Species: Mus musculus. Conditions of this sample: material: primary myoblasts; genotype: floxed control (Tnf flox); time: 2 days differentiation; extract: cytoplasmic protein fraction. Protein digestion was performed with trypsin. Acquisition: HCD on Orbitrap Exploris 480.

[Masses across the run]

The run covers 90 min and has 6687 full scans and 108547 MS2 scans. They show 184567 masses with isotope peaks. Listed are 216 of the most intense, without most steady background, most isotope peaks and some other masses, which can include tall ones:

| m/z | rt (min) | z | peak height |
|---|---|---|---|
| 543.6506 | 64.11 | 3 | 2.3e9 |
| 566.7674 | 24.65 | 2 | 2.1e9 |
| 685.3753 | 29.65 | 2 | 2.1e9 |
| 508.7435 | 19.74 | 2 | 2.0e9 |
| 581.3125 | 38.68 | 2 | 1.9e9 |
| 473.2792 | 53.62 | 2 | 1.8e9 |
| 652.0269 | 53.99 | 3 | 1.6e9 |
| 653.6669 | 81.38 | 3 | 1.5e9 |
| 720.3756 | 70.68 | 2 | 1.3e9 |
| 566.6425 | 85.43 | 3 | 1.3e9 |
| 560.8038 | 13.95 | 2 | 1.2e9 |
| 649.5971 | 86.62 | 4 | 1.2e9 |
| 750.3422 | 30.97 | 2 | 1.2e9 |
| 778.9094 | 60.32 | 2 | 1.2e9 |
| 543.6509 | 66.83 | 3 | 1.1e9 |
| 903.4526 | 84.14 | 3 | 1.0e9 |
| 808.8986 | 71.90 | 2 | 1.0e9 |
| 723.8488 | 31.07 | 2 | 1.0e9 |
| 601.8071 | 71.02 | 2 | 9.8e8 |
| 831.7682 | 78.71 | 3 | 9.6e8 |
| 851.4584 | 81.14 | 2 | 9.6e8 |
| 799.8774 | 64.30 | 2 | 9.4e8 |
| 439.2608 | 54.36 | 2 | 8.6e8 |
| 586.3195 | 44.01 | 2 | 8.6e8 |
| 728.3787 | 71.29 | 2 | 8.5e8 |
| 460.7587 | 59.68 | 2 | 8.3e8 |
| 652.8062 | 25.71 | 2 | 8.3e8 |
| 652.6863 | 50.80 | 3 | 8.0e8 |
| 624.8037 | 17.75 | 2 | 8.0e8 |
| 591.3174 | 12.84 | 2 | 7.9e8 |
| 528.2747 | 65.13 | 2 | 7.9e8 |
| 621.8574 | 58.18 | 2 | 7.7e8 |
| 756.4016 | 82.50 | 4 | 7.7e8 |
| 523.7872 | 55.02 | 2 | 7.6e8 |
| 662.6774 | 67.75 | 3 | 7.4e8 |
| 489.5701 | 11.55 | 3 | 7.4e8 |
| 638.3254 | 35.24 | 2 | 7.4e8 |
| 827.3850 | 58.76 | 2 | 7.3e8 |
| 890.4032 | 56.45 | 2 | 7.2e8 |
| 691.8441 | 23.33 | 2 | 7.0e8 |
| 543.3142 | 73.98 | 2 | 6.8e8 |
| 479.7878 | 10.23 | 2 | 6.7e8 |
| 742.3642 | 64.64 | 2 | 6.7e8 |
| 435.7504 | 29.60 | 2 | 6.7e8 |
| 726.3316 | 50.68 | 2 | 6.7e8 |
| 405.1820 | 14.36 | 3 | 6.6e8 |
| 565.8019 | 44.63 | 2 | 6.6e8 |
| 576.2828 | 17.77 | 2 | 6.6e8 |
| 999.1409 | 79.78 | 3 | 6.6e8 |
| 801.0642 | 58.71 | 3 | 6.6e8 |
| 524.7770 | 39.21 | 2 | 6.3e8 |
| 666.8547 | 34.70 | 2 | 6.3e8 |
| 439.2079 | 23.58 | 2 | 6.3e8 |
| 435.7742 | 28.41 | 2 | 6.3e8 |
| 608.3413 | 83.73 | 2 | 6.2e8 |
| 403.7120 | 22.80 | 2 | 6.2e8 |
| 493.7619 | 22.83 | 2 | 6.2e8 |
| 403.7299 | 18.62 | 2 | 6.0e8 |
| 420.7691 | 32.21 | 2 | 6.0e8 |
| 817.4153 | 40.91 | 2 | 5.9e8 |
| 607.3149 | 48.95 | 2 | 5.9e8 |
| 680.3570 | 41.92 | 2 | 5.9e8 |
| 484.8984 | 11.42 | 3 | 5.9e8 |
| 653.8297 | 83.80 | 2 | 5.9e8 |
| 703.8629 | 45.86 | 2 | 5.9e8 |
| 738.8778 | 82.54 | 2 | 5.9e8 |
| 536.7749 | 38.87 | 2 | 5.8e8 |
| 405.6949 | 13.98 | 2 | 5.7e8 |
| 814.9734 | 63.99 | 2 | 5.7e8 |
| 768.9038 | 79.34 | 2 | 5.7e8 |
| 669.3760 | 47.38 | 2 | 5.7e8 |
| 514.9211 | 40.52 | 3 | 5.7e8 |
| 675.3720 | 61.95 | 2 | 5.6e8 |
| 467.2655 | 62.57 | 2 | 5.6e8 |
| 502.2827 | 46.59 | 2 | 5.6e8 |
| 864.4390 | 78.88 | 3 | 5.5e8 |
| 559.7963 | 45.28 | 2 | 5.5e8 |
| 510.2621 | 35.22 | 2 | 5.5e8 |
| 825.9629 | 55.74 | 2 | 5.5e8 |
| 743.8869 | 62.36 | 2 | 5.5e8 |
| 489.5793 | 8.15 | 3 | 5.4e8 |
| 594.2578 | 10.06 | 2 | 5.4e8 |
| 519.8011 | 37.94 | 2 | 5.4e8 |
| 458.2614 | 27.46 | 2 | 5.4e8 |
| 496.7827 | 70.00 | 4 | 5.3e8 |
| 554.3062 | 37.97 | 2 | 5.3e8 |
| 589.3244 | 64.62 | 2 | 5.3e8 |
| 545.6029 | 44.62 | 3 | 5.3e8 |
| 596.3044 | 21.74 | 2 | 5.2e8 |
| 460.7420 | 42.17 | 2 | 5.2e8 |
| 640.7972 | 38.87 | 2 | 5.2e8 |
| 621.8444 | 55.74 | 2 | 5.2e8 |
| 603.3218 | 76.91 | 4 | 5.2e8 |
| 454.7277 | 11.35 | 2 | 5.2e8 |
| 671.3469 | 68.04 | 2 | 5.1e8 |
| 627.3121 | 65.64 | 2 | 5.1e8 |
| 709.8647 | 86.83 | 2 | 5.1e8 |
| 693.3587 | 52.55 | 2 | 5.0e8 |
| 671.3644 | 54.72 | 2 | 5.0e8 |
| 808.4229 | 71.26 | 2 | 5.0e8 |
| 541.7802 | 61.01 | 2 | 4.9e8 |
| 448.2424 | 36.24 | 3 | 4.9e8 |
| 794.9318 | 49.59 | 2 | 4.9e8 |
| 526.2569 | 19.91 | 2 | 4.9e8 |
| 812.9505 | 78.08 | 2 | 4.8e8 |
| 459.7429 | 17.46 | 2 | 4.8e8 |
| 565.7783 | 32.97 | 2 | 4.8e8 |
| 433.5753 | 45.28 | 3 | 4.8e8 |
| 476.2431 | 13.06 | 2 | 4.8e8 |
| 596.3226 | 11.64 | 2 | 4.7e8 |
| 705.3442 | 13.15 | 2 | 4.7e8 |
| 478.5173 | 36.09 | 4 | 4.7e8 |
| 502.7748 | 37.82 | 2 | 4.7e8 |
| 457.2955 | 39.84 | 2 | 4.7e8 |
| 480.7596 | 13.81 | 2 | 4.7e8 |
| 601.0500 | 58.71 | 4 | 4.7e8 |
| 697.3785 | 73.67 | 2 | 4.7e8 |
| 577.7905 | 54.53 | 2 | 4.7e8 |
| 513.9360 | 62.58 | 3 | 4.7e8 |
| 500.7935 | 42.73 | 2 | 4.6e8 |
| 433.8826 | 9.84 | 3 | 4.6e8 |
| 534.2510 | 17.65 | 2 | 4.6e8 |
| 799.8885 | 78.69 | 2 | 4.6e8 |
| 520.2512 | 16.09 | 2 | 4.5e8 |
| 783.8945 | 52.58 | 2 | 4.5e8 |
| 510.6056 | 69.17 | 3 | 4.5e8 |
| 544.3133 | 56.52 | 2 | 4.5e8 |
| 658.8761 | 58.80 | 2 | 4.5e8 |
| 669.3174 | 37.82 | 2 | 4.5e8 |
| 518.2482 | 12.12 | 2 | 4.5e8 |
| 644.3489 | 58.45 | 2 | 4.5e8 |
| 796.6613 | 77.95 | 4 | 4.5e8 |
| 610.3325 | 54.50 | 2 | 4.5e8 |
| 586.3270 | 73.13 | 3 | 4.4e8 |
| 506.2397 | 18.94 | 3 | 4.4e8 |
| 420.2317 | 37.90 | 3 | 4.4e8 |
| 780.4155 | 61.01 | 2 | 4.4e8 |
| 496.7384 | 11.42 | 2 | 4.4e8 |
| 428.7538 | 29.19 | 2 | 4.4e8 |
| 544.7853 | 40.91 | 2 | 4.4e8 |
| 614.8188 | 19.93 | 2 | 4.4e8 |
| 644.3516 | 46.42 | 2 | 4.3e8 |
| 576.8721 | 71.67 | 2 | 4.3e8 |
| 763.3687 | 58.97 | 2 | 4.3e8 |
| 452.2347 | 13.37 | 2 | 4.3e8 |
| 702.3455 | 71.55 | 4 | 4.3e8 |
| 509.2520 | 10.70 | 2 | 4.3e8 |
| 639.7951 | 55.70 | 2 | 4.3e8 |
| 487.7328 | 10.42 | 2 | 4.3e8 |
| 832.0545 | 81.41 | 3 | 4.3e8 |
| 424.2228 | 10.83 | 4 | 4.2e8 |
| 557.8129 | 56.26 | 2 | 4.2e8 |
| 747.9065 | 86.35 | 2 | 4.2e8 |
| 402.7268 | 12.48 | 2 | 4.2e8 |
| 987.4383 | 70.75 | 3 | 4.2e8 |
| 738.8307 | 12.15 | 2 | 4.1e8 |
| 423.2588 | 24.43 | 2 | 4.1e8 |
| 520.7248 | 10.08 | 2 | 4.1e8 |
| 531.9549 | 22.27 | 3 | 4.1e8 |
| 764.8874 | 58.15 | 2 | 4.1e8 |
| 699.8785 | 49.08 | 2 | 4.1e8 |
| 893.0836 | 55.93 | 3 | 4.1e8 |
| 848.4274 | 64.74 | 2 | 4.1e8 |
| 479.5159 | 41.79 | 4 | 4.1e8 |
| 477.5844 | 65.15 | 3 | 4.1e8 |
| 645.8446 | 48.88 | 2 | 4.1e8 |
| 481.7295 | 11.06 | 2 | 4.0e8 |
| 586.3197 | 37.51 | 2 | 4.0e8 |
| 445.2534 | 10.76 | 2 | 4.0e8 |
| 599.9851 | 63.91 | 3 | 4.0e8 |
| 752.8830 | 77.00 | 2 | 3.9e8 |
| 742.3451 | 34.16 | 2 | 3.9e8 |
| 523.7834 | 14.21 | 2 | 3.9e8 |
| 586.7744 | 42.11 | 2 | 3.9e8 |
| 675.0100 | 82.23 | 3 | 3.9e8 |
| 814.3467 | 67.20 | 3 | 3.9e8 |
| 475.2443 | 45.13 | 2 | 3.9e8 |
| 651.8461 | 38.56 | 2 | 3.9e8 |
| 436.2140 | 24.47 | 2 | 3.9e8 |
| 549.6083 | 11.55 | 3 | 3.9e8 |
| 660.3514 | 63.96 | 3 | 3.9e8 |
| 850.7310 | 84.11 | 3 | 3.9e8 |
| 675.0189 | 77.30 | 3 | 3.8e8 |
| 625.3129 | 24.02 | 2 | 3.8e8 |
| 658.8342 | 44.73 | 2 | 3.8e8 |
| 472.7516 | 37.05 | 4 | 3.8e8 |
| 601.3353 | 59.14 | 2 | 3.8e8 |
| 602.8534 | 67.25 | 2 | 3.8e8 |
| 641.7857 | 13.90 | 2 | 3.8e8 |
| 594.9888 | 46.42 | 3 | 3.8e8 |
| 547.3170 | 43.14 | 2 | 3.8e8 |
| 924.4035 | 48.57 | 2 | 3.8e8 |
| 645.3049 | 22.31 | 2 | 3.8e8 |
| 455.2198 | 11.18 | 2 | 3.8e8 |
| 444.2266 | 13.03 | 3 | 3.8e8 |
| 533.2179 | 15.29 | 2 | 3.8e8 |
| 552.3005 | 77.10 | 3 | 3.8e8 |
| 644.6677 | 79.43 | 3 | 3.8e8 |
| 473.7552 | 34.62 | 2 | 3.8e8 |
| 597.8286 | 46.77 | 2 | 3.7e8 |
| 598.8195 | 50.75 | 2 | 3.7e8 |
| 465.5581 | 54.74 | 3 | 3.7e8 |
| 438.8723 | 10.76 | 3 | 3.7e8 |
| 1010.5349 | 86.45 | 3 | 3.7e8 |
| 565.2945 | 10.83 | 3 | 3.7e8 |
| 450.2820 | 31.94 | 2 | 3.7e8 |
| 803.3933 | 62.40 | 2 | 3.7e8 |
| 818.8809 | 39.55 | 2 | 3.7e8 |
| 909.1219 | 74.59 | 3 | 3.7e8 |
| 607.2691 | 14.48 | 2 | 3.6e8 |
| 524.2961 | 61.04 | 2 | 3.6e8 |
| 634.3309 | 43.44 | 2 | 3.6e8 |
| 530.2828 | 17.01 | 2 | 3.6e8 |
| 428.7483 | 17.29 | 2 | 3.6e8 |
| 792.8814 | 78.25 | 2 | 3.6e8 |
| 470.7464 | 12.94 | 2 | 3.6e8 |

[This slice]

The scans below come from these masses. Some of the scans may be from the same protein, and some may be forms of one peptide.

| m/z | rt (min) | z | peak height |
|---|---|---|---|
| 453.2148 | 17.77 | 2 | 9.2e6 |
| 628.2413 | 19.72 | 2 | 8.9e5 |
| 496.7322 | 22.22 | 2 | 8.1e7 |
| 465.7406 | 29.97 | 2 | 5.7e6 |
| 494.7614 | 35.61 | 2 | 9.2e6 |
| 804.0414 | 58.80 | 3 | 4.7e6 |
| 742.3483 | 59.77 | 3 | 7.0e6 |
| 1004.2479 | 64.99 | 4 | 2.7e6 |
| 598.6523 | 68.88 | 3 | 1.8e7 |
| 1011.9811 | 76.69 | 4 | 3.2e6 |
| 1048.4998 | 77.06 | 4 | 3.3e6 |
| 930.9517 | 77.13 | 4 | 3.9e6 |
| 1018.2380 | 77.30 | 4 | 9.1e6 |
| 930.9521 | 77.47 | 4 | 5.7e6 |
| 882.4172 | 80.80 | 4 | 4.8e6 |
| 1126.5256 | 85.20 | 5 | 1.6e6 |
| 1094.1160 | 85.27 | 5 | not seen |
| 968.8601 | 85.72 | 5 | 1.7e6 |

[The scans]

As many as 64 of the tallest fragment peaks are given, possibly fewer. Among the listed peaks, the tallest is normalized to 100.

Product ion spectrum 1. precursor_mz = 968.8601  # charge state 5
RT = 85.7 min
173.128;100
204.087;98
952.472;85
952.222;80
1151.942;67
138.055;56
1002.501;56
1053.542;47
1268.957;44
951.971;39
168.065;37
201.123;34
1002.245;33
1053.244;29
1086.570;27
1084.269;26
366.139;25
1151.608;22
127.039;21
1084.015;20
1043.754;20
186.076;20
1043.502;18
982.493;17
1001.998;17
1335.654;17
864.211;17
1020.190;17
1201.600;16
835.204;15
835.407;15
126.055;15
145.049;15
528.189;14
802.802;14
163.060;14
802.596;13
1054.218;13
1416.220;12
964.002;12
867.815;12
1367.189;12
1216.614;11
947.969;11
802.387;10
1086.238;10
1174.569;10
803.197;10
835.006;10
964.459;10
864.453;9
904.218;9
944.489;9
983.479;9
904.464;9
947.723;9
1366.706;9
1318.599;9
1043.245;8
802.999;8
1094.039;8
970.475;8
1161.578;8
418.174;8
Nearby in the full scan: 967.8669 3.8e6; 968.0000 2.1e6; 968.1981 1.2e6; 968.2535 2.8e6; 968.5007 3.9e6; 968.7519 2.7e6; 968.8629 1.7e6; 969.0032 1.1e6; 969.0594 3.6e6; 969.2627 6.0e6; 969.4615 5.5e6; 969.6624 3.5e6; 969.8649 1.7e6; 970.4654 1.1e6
Likeliest peptide: not identified

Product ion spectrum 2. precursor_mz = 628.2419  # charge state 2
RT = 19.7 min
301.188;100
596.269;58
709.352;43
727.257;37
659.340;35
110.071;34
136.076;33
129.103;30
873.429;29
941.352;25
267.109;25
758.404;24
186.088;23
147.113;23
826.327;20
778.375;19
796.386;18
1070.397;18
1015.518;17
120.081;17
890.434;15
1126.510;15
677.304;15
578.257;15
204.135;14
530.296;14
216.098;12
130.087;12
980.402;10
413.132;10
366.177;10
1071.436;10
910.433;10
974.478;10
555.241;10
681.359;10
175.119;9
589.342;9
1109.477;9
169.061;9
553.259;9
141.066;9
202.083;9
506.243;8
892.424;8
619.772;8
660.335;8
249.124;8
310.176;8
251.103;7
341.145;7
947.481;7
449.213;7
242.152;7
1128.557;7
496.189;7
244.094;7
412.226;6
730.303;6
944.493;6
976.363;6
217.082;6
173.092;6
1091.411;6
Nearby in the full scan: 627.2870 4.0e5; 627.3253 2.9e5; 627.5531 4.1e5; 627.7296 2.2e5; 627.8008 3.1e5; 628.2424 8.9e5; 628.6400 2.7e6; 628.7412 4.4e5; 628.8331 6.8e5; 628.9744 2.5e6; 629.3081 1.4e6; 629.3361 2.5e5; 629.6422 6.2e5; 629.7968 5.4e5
Likeliest peptide: ANEDVCQDCMK
ID confidence: high
Fragment ions:
y1: 147.11
y4: 496.19
y6: 727.26
y7: 826.33
y8: 941.35
y9: 1070.40
b2: 186.09
y1-18: 129.10
y1-17: 130.09
b2-17: 169.06
b4-17: 413.13

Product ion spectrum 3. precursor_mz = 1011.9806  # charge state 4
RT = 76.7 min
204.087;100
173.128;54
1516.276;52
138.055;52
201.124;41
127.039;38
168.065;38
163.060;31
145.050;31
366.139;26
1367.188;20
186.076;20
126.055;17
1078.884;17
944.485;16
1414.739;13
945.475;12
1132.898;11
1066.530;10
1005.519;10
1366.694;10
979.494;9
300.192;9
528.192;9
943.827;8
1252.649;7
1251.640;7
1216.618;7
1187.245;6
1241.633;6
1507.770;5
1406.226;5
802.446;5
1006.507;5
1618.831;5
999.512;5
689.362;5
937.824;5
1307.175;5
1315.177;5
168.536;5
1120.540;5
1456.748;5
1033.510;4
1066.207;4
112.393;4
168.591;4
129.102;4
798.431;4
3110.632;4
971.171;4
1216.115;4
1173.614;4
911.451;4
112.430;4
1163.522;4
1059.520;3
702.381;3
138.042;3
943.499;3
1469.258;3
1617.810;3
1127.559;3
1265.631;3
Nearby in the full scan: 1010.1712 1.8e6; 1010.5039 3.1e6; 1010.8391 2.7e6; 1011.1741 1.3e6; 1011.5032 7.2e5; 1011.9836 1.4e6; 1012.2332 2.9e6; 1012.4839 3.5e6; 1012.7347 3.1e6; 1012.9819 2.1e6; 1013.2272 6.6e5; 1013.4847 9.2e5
Likeliest peptide: TVVTEAGNLLKDN[+1216.4229]ATQEEILHYLEK
ID confidence: fairly high
Fragment ions:
y5: 689.36
y6: 802.45
y9: 1173.61
b2: 201.12
b3: 300.19
y1-18: 129.10
a2: 173.13
ox HexNAc fragment: 138.06
ox HexNAc-2H2O: 168.07
ox HexNAc-H2O: 186.08
ox HexNAc: 204.09
ox HexHexNAc: 366.14
ox Hex2HexNAc: 528.19
Y0^3: 943.50
Y2^3: 1078.88
Y3^3: 1132.90
Y0^2: 1414.74
Y1^2: 1516.28
Y2^2: 1617.81
Y0^3 isotope: 943.83

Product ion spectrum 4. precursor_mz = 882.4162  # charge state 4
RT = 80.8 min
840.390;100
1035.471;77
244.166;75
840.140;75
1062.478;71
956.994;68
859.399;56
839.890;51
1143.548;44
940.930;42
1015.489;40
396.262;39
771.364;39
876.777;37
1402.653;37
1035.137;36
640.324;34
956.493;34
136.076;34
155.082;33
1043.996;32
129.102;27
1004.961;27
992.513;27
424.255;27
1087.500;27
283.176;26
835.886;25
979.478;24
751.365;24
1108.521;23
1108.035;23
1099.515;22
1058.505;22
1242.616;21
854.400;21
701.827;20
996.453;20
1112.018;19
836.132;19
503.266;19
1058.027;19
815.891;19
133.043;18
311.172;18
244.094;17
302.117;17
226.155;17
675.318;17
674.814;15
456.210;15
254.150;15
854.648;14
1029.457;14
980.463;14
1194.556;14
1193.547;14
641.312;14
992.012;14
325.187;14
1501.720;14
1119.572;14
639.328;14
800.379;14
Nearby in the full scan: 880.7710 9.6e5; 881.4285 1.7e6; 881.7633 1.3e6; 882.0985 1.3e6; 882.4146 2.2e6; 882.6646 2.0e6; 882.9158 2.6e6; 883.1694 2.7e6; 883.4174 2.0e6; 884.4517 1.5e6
Likeliest peptide: LGPGVSDIC[+57.0215]KNYVDQYSEVC[+57.0215]VQMLMHMQPK
ID confidence: high
Fragment ions:
y2: 244.17
y4: 503.27
y5: 640.32
y6: 771.36
y8: 1015.49
y9: 1143.55
y10: 1242.62
y11: 1402.65
y11^2: 701.83
y12: 1501.72
y12^2: 751.37
y13^2: 815.89
y14^2: 859.40
y15^2: 940.93
y16^2: 1004.96
y17^2: 1062.48
y18^2: 1112.02
y19^2: 1193.55
y25^3: 1035.14
y28^4: 839.89
b4: 325.19
b5: 424.26
y1-18: 129.10
y2-18: 226.16
y16-17^2: 996.45
a5: 396.26
int. PGV: 254.15
int. GPGV: 311.17
int. PGVSD: 456.21
C(cam) immonium: 133.04
Y immonium: 136.08
y28^4 isotope: 840.14
y28^4 2nd isotope: 840.39
y25^3 isotope: 1035.47

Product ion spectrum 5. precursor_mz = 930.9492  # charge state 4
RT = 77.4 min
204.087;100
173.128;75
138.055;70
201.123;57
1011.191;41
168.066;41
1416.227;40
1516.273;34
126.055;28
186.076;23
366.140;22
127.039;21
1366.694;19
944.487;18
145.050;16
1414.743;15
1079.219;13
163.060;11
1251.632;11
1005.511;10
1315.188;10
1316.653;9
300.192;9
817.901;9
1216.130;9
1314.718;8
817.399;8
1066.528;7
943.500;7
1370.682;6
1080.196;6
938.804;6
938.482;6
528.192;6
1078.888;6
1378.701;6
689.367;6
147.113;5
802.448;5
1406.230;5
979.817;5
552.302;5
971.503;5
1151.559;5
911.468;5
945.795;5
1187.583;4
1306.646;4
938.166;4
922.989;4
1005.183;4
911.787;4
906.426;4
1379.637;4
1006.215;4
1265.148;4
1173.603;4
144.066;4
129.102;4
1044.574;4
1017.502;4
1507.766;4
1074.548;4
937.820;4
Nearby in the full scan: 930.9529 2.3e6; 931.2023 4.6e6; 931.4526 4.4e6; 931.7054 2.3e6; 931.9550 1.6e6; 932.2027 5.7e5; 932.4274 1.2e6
Likeliest peptide: TVVTEAGNLLKDN[+892.3172]ATQEEILHYLEK
ID confidence: fairly high
Fragment ions:
y1: 147.11
y4: 552.30
y5: 689.37
y6: 802.45
y8: 1044.57
y22^2: 1265.15
b2: 201.12
b3: 300.19
y1-18: 129.10
b19-17^2: 1005.51
a2: 173.13
ox HexNAc fragment: 138.06
ox HexNAc fragment: 144.07
ox HexNAc-2H2O: 168.07
ox HexNAc-H2O: 186.08
ox HexNAc: 204.09
ox HexHexNAc: 366.14
ox Hex2HexNAc: 528.19
Y0^3: 943.50
Y1^3: 1011.19
Y2^3: 1078.89
Y0^2: 1414.74
Y1^2: 1516.27
Y2^3 isotope: 1079.22

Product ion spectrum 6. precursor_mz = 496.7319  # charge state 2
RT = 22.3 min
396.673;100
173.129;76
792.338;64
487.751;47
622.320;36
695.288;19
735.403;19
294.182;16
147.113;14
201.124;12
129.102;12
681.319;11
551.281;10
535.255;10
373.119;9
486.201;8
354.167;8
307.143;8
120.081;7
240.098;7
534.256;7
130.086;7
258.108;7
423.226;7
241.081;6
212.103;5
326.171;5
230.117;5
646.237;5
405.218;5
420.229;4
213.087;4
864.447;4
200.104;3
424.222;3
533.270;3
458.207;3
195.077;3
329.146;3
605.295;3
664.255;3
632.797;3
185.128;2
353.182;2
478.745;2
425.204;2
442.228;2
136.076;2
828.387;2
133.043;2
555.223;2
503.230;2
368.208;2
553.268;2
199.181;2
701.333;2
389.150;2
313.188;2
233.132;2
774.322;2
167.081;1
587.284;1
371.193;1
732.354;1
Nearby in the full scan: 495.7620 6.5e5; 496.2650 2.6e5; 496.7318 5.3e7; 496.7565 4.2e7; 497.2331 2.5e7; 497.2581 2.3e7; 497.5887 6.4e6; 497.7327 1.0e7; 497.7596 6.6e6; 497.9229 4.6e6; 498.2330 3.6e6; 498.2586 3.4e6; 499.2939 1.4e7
Likeliest peptide: SLPC[+57.0215]DIC[+57.0215]K
ID confidence: high
Fragment ions:
y1: 147.11
y2: 307.14
y3: 420.23
y4: 535.26
y5: 695.29
y6: 792.34
y6^2: 396.67
b2: 201.12
b4: 458.21
y1-18: 129.10
y1-17: 130.09
y6-18: 774.32
b5-18: 555.22
a2: 173.13
int. PC[+57.0215]D: 373.12
int. C[+57.0215]DI: 389.15
int. LPC[+57.0215]D: 486.20
int. PC[+57.0215]DIC[+57.0215]: 646.24
C(cam) immonium: 133.04
Probable co-eluting peptide: QEIAQEFK, 2+, precursor 496.76. Ions: b2 258.11, y2 294.18, b3 371.19, y3 423.23, b4 442.23, y4 551.28, y5 622.32, y6 735.40, y7 864.45

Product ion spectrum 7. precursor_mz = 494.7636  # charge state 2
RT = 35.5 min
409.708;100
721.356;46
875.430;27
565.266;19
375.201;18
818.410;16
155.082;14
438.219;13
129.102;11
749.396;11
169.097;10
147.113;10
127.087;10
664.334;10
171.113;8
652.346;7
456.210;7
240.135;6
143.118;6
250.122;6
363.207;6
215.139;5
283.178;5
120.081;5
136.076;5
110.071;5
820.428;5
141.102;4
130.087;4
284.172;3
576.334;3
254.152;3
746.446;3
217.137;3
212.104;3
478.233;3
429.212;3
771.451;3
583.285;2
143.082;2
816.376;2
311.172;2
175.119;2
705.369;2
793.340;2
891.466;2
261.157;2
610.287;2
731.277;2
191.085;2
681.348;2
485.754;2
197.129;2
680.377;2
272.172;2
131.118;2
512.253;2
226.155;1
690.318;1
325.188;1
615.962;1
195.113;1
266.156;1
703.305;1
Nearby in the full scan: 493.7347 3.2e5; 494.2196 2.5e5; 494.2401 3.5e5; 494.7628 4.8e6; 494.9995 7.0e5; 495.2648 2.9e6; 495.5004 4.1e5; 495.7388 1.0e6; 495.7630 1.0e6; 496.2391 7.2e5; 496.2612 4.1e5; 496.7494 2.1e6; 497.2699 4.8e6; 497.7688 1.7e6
Likeliest peptide: LGPGVSDICK
ID confidence: high
Fragment ions:
y1: 147.11
y2: 250.12
y3: 363.21
y4: 478.23
y5: 565.27
y6: 664.33
y7: 721.36
y8: 818.41
y8^2: 409.71
y9: 875.43
y9^2: 438.22
b2: 171.11
b4: 325.19
y1-18: 129.10
y1-17: 130.09
y9-18^2: 429.21
a2: 143.12
p-18^2: 485.75
int. GP-28: 127.09
int. GP: 155.08
int. GPG: 212.10
int. PGV: 254.15
int. GPGV: 311.17
int. PGVSD: 456.21

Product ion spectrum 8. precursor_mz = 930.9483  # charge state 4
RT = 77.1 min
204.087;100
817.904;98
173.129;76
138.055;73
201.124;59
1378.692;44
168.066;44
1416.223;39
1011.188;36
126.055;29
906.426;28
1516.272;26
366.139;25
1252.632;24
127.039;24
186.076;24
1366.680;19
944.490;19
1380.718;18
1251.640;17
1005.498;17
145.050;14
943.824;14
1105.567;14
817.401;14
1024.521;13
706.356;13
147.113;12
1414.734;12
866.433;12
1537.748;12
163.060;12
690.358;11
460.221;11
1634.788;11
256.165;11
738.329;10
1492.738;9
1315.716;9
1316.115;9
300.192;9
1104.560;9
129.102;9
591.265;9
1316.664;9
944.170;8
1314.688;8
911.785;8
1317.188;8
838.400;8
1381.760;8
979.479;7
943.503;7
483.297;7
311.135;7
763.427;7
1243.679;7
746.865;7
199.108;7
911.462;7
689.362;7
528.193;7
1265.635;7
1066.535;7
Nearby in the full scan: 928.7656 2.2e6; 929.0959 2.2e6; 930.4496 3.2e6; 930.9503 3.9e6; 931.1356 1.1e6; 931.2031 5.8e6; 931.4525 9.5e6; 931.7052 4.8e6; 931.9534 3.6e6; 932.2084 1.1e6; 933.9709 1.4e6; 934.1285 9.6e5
Likeliest peptide: no peptide assigned

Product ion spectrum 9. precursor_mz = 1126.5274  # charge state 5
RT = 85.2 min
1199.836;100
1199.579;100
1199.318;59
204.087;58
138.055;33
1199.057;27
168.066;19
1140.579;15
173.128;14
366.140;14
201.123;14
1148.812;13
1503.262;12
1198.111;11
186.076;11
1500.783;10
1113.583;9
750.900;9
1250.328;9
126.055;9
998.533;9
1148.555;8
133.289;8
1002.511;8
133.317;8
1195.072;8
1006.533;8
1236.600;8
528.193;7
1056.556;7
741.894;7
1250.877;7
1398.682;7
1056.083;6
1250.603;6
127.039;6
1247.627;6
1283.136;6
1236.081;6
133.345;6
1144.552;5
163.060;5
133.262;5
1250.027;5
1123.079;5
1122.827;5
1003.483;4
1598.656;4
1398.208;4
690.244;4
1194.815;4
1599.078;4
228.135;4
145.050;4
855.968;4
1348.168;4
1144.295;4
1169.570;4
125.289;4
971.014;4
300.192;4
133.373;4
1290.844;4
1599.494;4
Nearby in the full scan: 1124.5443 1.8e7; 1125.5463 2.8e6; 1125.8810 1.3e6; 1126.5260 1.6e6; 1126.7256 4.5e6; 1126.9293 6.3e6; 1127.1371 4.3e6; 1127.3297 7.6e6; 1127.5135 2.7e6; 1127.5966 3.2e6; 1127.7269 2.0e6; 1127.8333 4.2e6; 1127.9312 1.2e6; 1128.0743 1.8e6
Likeliest peptide: unidentified

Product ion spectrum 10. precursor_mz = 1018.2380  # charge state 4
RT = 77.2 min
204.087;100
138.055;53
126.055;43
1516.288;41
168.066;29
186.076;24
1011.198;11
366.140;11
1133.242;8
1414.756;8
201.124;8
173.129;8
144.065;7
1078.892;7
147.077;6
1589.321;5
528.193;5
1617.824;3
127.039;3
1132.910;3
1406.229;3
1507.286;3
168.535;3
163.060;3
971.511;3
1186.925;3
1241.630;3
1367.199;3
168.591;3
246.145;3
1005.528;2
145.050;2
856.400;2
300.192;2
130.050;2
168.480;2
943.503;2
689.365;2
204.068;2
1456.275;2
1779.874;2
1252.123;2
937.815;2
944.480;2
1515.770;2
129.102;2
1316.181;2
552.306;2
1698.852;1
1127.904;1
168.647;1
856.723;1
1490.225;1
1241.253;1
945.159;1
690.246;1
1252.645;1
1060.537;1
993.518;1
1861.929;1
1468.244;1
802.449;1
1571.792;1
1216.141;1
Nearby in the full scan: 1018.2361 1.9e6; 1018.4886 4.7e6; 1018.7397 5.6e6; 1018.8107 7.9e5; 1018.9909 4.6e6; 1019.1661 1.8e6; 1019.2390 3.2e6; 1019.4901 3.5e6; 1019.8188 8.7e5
Likeliest peptide: TVVTEAGNLLKDN[+1241.4545]ATQEEILHYLEK
ID confidence: fairly high
Fragment ions:
y4: 552.31
y5: 689.37
y6: 802.45
b2: 201.12
b3: 300.19
y1-18: 129.10
a2: 173.13
ox HexNAc fragment: 138.06
ox HexNAc fragment: 144.07
ox HexNAc-2H2O: 168.07
ox HexNAc-H2O: 186.08
ox HexNAc: 204.09
ox HexHexNAc: 366.14
ox Hex2HexNAc: 528.19
Y0^3: 943.50
Y1^3: 1011.20
Y2^3: 1078.89
Y3^3: 1132.91
Y4^3: 1186.93
Y0^2: 1414.76
Y1^2: 1516.29
Y1+Fuc^2: 1589.32
Y2^2: 1617.82
Y3^2: 1698.85
Y4^2: 1779.87
Y3^3 isotope: 1133.24

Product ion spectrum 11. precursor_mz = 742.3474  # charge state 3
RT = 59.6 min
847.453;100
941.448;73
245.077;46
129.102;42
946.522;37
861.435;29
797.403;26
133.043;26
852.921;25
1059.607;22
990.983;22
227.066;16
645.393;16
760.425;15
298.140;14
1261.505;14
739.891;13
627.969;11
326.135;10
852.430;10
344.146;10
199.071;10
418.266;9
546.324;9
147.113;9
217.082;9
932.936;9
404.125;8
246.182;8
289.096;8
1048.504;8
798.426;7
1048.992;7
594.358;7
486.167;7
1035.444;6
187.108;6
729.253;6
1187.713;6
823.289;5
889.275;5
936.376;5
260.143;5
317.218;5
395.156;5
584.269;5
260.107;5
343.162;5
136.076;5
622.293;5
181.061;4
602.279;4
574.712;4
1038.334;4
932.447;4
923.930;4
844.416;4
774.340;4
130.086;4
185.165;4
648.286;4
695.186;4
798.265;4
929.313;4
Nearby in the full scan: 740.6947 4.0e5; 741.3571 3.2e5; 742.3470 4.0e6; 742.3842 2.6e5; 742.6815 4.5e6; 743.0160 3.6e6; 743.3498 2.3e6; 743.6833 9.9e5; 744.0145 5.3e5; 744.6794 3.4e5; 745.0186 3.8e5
Likeliest peptide: EDVC[+57.0215]QDC[+57.0215]MKLVSDVQTAVK
ID confidence: high
Fragment ions:
y1: 147.11
y2: 246.18
y3: 317.22
y4: 418.27
y5: 546.32
y6: 645.39
y7: 760.43
y8: 847.45
y9: 946.52
y10: 1059.61
y11^2: 594.36
y13^2: 739.89
y14^2: 797.40
y15^2: 861.44
y16^2: 941.45
y16^3: 627.97
y17^2: 990.98
y18^2: 1048.50
b2: 245.08
b3: 344.15
b8: 1038.33
y1-18: 129.10
y1-17: 130.09
y15-18^2: 852.43
y15-17^2: 852.92
y16-18^2: 932.45
y16-17^2: 932.94
b2-18: 227.07
b3-18: 326.14
b4-18: 486.17
b6-18: 729.25
b7-18: 889.28
b9-18^2: 574.71
b10-18: 1261.51
a2: 217.08
int. VS: 187.11
int. VC[+57.0215]: 260.11
int. MK: 260.14
int. C[+57.0215]Q: 289.10
int. DVQ: 343.16
int. C[+57.0215]QD: 404.13
C(cam) immonium: 133.04

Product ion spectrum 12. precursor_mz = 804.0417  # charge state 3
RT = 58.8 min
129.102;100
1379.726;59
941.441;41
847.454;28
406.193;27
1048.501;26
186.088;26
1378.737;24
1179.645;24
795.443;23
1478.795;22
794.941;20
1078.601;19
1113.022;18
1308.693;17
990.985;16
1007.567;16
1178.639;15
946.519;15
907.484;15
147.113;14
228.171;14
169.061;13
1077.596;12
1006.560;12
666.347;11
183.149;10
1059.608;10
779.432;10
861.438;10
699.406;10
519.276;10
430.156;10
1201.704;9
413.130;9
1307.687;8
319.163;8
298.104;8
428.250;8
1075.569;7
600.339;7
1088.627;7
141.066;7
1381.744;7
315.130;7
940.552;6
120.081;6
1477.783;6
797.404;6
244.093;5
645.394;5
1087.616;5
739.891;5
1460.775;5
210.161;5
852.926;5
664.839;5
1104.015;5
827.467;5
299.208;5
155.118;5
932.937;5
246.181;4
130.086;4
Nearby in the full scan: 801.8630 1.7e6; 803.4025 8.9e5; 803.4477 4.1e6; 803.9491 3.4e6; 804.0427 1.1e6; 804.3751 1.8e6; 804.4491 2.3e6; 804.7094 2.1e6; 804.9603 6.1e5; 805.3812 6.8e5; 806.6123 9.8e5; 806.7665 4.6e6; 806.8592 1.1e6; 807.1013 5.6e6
Against scan 11, the neutral mass is about 185.08 Da heavier. The peaks in common include scan 11's y9, y10, y13^2, y14^2, y15^2, y16^2, y17^2 and y18^2. Shifted by that mass: that scan's b2 to 430.16 (b4 here).
Likeliest peptide: ANEDVC[+57.0215]QDC[+57.0215]MKLVSDVQTAVK
ID confidence: high
Fragment ions:
y1: 147.11
y2: 246.18
y6: 645.39
y8: 847.45
y9: 946.52
y10: 1059.61
y13^2: 739.89
y14^2: 797.40
y15^2: 861.44
y16^2: 941.44
y17^2: 990.99
y18^2: 1048.50
y19^2: 1113.02
b2: 186.09
b3: 315.13
b4: 430.16
y1-18: 129.10
y1-17: 130.09
y13-18: 1460.78
y15-17^2: 852.93
y16-17^2: 932.94
y19-18^2: 1104.02
b2-17: 169.06
b3-17: 298.10
b4-17: 413.13
Probable co-eluting peptide: KVAETAVQLFISGDK, 2+, precursor 803.45. Ions: b2 228.17, b3 299.21, y3 319.16, y4 406.19, b4 428.25, y5 519.28, b6 600.34, y6 666.35, b7 699.41, y7 779.43, b8 827.47, y8 907.48, b9 940.55, y9 1006.56, y10 1077.60, b10 1087.62, y11 1178.64, y12 1307.69

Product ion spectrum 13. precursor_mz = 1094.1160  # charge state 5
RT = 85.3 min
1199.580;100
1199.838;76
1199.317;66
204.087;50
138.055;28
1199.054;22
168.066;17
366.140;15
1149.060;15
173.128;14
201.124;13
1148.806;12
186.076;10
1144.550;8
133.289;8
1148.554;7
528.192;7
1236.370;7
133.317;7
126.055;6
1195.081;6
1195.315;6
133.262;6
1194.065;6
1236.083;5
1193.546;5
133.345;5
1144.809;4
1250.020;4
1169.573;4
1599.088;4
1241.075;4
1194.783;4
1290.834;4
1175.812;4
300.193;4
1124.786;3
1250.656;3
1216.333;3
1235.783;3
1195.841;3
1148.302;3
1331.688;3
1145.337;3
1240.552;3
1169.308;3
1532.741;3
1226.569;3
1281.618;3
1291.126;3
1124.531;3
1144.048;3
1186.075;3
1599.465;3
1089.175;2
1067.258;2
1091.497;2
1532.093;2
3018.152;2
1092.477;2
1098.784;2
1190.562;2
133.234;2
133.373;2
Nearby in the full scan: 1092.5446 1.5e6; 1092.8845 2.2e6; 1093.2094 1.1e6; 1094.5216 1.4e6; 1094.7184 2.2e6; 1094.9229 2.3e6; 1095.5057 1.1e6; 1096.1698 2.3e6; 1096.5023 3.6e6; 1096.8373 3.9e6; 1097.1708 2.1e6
Likeliest peptide: unidentified

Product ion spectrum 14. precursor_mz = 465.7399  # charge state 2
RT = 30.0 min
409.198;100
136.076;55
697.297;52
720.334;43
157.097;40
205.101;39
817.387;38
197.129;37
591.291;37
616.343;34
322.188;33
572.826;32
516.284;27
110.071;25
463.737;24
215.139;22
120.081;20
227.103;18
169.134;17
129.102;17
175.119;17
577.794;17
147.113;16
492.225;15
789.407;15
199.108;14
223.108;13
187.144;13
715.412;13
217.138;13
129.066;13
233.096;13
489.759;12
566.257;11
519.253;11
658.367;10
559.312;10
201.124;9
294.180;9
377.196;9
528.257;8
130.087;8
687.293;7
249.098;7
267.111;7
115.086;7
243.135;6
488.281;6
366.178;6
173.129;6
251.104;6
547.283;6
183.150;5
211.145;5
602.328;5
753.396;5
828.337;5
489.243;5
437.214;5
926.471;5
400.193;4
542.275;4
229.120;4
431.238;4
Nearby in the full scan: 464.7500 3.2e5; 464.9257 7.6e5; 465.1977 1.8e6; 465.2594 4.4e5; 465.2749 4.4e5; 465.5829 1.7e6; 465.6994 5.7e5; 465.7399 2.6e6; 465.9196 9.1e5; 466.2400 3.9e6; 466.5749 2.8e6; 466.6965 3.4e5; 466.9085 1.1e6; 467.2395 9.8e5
Likeliest peptide: IPEVDMAR
ID confidence: high
Fragment ions:
y1: 175.12
y3: 377.20
y4: 492.23
y5: 591.29
y6: 720.33
y7: 817.39
y7^2: 409.20
b2: 211.15
y7-18^2: 400.19
a2: 183.15
Probable co-eluting peptide: TMMEDFR, 2+, precursor 465.20. Ions: b2 233.10, y2 322.19, y3 437.21, y4 566.26, y5 697.30, y6 828.34

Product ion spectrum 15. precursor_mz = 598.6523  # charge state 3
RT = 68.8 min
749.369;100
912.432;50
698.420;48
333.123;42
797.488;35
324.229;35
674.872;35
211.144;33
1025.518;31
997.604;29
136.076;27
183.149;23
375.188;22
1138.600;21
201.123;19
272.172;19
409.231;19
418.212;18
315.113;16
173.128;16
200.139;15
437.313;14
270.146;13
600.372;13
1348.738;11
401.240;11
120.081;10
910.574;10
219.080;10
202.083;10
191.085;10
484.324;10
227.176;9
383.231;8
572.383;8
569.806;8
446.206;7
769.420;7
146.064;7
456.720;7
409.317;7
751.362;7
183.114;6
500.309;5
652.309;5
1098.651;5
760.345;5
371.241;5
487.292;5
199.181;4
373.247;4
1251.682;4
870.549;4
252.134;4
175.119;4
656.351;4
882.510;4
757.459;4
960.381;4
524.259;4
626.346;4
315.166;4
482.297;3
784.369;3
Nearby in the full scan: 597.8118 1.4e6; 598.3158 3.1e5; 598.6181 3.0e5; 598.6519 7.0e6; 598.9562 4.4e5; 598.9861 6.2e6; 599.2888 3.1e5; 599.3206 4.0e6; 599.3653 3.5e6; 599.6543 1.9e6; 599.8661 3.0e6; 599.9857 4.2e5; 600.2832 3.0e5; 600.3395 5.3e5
Likeliest peptide: MSNIPLLLYPQDHPR
ID confidence: high
Fragment ions:
y1: 175.12
y2: 272.17
y3: 409.23
y4: 524.26
y6: 749.37
y6^2: 375.19
y7: 912.43
y7^2: 456.72
y8: 1025.52
y9: 1138.60
y9^2: 569.81
y10: 1251.68
y10^2: 626.35
y11: 1348.74
y11^2: 674.87
b2: 219.08
b3: 333.12
b4: 446.21
b8: 882.51
b3-18: 315.11
a2: 191.09
a4: 418.21
int. IP-28: 183.15
int. LL-28: 199.18
int. SN: 202.08
int. IP: 211.14
int. LL: 227.18
int. SNI: 315.17
int. IPL: 324.23
int. IPLL: 437.31
int. LLYP: 487.29
int. PLLLY: 600.37
Y immonium: 136.08

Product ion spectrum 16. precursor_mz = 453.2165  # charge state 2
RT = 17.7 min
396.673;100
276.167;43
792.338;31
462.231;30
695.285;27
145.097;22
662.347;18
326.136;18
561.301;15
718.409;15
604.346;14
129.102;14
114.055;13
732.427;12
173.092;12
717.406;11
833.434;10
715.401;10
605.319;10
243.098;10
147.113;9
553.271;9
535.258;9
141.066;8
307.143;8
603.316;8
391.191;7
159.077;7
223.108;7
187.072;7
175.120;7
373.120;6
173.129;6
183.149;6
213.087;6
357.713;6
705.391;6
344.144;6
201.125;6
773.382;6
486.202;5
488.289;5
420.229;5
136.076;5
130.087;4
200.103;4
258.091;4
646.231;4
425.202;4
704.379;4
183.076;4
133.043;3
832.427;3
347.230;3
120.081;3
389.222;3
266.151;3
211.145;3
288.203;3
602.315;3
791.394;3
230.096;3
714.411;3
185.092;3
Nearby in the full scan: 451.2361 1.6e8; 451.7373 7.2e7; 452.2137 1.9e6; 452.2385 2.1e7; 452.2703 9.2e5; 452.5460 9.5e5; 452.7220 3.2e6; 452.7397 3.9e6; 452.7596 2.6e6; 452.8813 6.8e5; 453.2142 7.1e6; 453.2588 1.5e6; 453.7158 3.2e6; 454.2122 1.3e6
Compared with scan 6, this peptide measures about 87.03 Da lighter. Shared peaks include that scan's y1, y2, y3, y4, y5, y6 and y6^2.
Likeliest peptide: LPC[+57.0215]DIC[+57.0215]K
ID confidence: high
Fragment ions:
y1: 147.11
y2: 307.14
y3: 420.23
y4: 535.26
y5: 695.29
y6: 792.34
y6^2: 396.67
b2: 211.15
b4: 486.20
y1-18: 129.10
y1-17: 130.09
a2: 183.15
int. PC[+57.0215]D: 373.12
int. PC[+57.0215]DIC[+57.0215]: 646.23
C(cam) immonium: 133.04

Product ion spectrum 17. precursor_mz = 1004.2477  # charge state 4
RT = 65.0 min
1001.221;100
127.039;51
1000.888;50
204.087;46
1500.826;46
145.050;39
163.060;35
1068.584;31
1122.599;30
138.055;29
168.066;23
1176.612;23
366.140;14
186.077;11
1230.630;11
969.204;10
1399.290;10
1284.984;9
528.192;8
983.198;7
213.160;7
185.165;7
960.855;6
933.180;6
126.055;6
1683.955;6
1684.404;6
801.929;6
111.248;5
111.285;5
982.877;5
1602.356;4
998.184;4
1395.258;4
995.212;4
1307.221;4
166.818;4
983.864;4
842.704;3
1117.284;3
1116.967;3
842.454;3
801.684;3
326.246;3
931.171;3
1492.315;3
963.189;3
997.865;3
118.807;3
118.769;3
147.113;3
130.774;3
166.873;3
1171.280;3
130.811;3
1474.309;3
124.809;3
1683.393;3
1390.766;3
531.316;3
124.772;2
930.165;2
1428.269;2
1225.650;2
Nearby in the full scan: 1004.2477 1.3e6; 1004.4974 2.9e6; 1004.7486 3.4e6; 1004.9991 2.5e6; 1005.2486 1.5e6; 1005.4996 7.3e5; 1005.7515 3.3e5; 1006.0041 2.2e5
Likeliest peptide: unknown

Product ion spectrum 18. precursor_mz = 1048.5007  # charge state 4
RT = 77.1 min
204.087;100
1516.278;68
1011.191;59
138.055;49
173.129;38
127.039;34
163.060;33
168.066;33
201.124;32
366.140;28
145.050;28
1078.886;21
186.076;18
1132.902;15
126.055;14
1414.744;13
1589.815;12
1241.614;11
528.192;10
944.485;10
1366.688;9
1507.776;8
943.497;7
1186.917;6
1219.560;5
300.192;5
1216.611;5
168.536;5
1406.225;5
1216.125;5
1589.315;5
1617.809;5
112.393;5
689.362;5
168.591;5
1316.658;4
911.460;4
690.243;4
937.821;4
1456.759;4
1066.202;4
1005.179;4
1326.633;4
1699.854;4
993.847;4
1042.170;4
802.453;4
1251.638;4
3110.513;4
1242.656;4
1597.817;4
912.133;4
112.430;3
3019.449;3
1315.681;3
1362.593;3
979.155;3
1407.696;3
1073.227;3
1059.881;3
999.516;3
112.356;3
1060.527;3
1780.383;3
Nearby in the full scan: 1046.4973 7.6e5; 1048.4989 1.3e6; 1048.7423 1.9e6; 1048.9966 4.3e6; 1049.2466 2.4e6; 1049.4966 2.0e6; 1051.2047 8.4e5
Likeliest peptide: none found

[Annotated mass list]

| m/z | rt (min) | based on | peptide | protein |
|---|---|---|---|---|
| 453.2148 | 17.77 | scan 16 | LPC[+57.0215]DIC[+57.0215]K | Psap |
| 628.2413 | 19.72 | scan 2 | ANEDVCQDCMK | Psap |
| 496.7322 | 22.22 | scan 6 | SLPC[+57.0215]DIC[+57.0215]K | Psap |
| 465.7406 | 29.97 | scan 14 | IPEVDMAR | Psap |
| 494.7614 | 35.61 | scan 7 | LGPGVSDICK | Psap |
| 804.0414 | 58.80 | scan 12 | ANEDVC[+57.0215]QDC[+57.0215]MKLVSDVQTAVK | Psap |
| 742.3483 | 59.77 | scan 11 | EDVC[+57.0215]QDC[+57.0215]MKLVSDVQTAVK | Psap |
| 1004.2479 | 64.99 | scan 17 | no label | - |
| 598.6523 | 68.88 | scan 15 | MSNIPLLLYPQDHPR | Psap |
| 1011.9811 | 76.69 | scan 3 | TVVTEAGNLLKDN[+1216.4229]ATQEEILHYLEK | Psap |
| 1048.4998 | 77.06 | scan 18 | no label | - |
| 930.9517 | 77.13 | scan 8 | no label | - |
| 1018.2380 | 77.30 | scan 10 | TVVTEAGNLLKDN[+1241.4545]ATQEEILHYLEK | Psap |
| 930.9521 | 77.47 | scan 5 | TVVTEAGNLLKDN[+892.3172]ATQEEILHYLEK | Psap |
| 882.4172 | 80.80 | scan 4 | LGPGVSDIC[+57.0215]KNYVDQYSEVC[+57.0215]VQMLMHMQPK | a variant or close relative of Psap |
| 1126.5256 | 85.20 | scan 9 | no label | - |
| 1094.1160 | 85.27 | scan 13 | no label | - |
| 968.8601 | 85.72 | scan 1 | no label | - |

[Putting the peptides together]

- Scans 2, 3, 4, 5, 6, 7, 10, 11, 12, 14, 15 and 16: 10 peptides of Prosaposin (Psap, Q61207) or of its close relatives.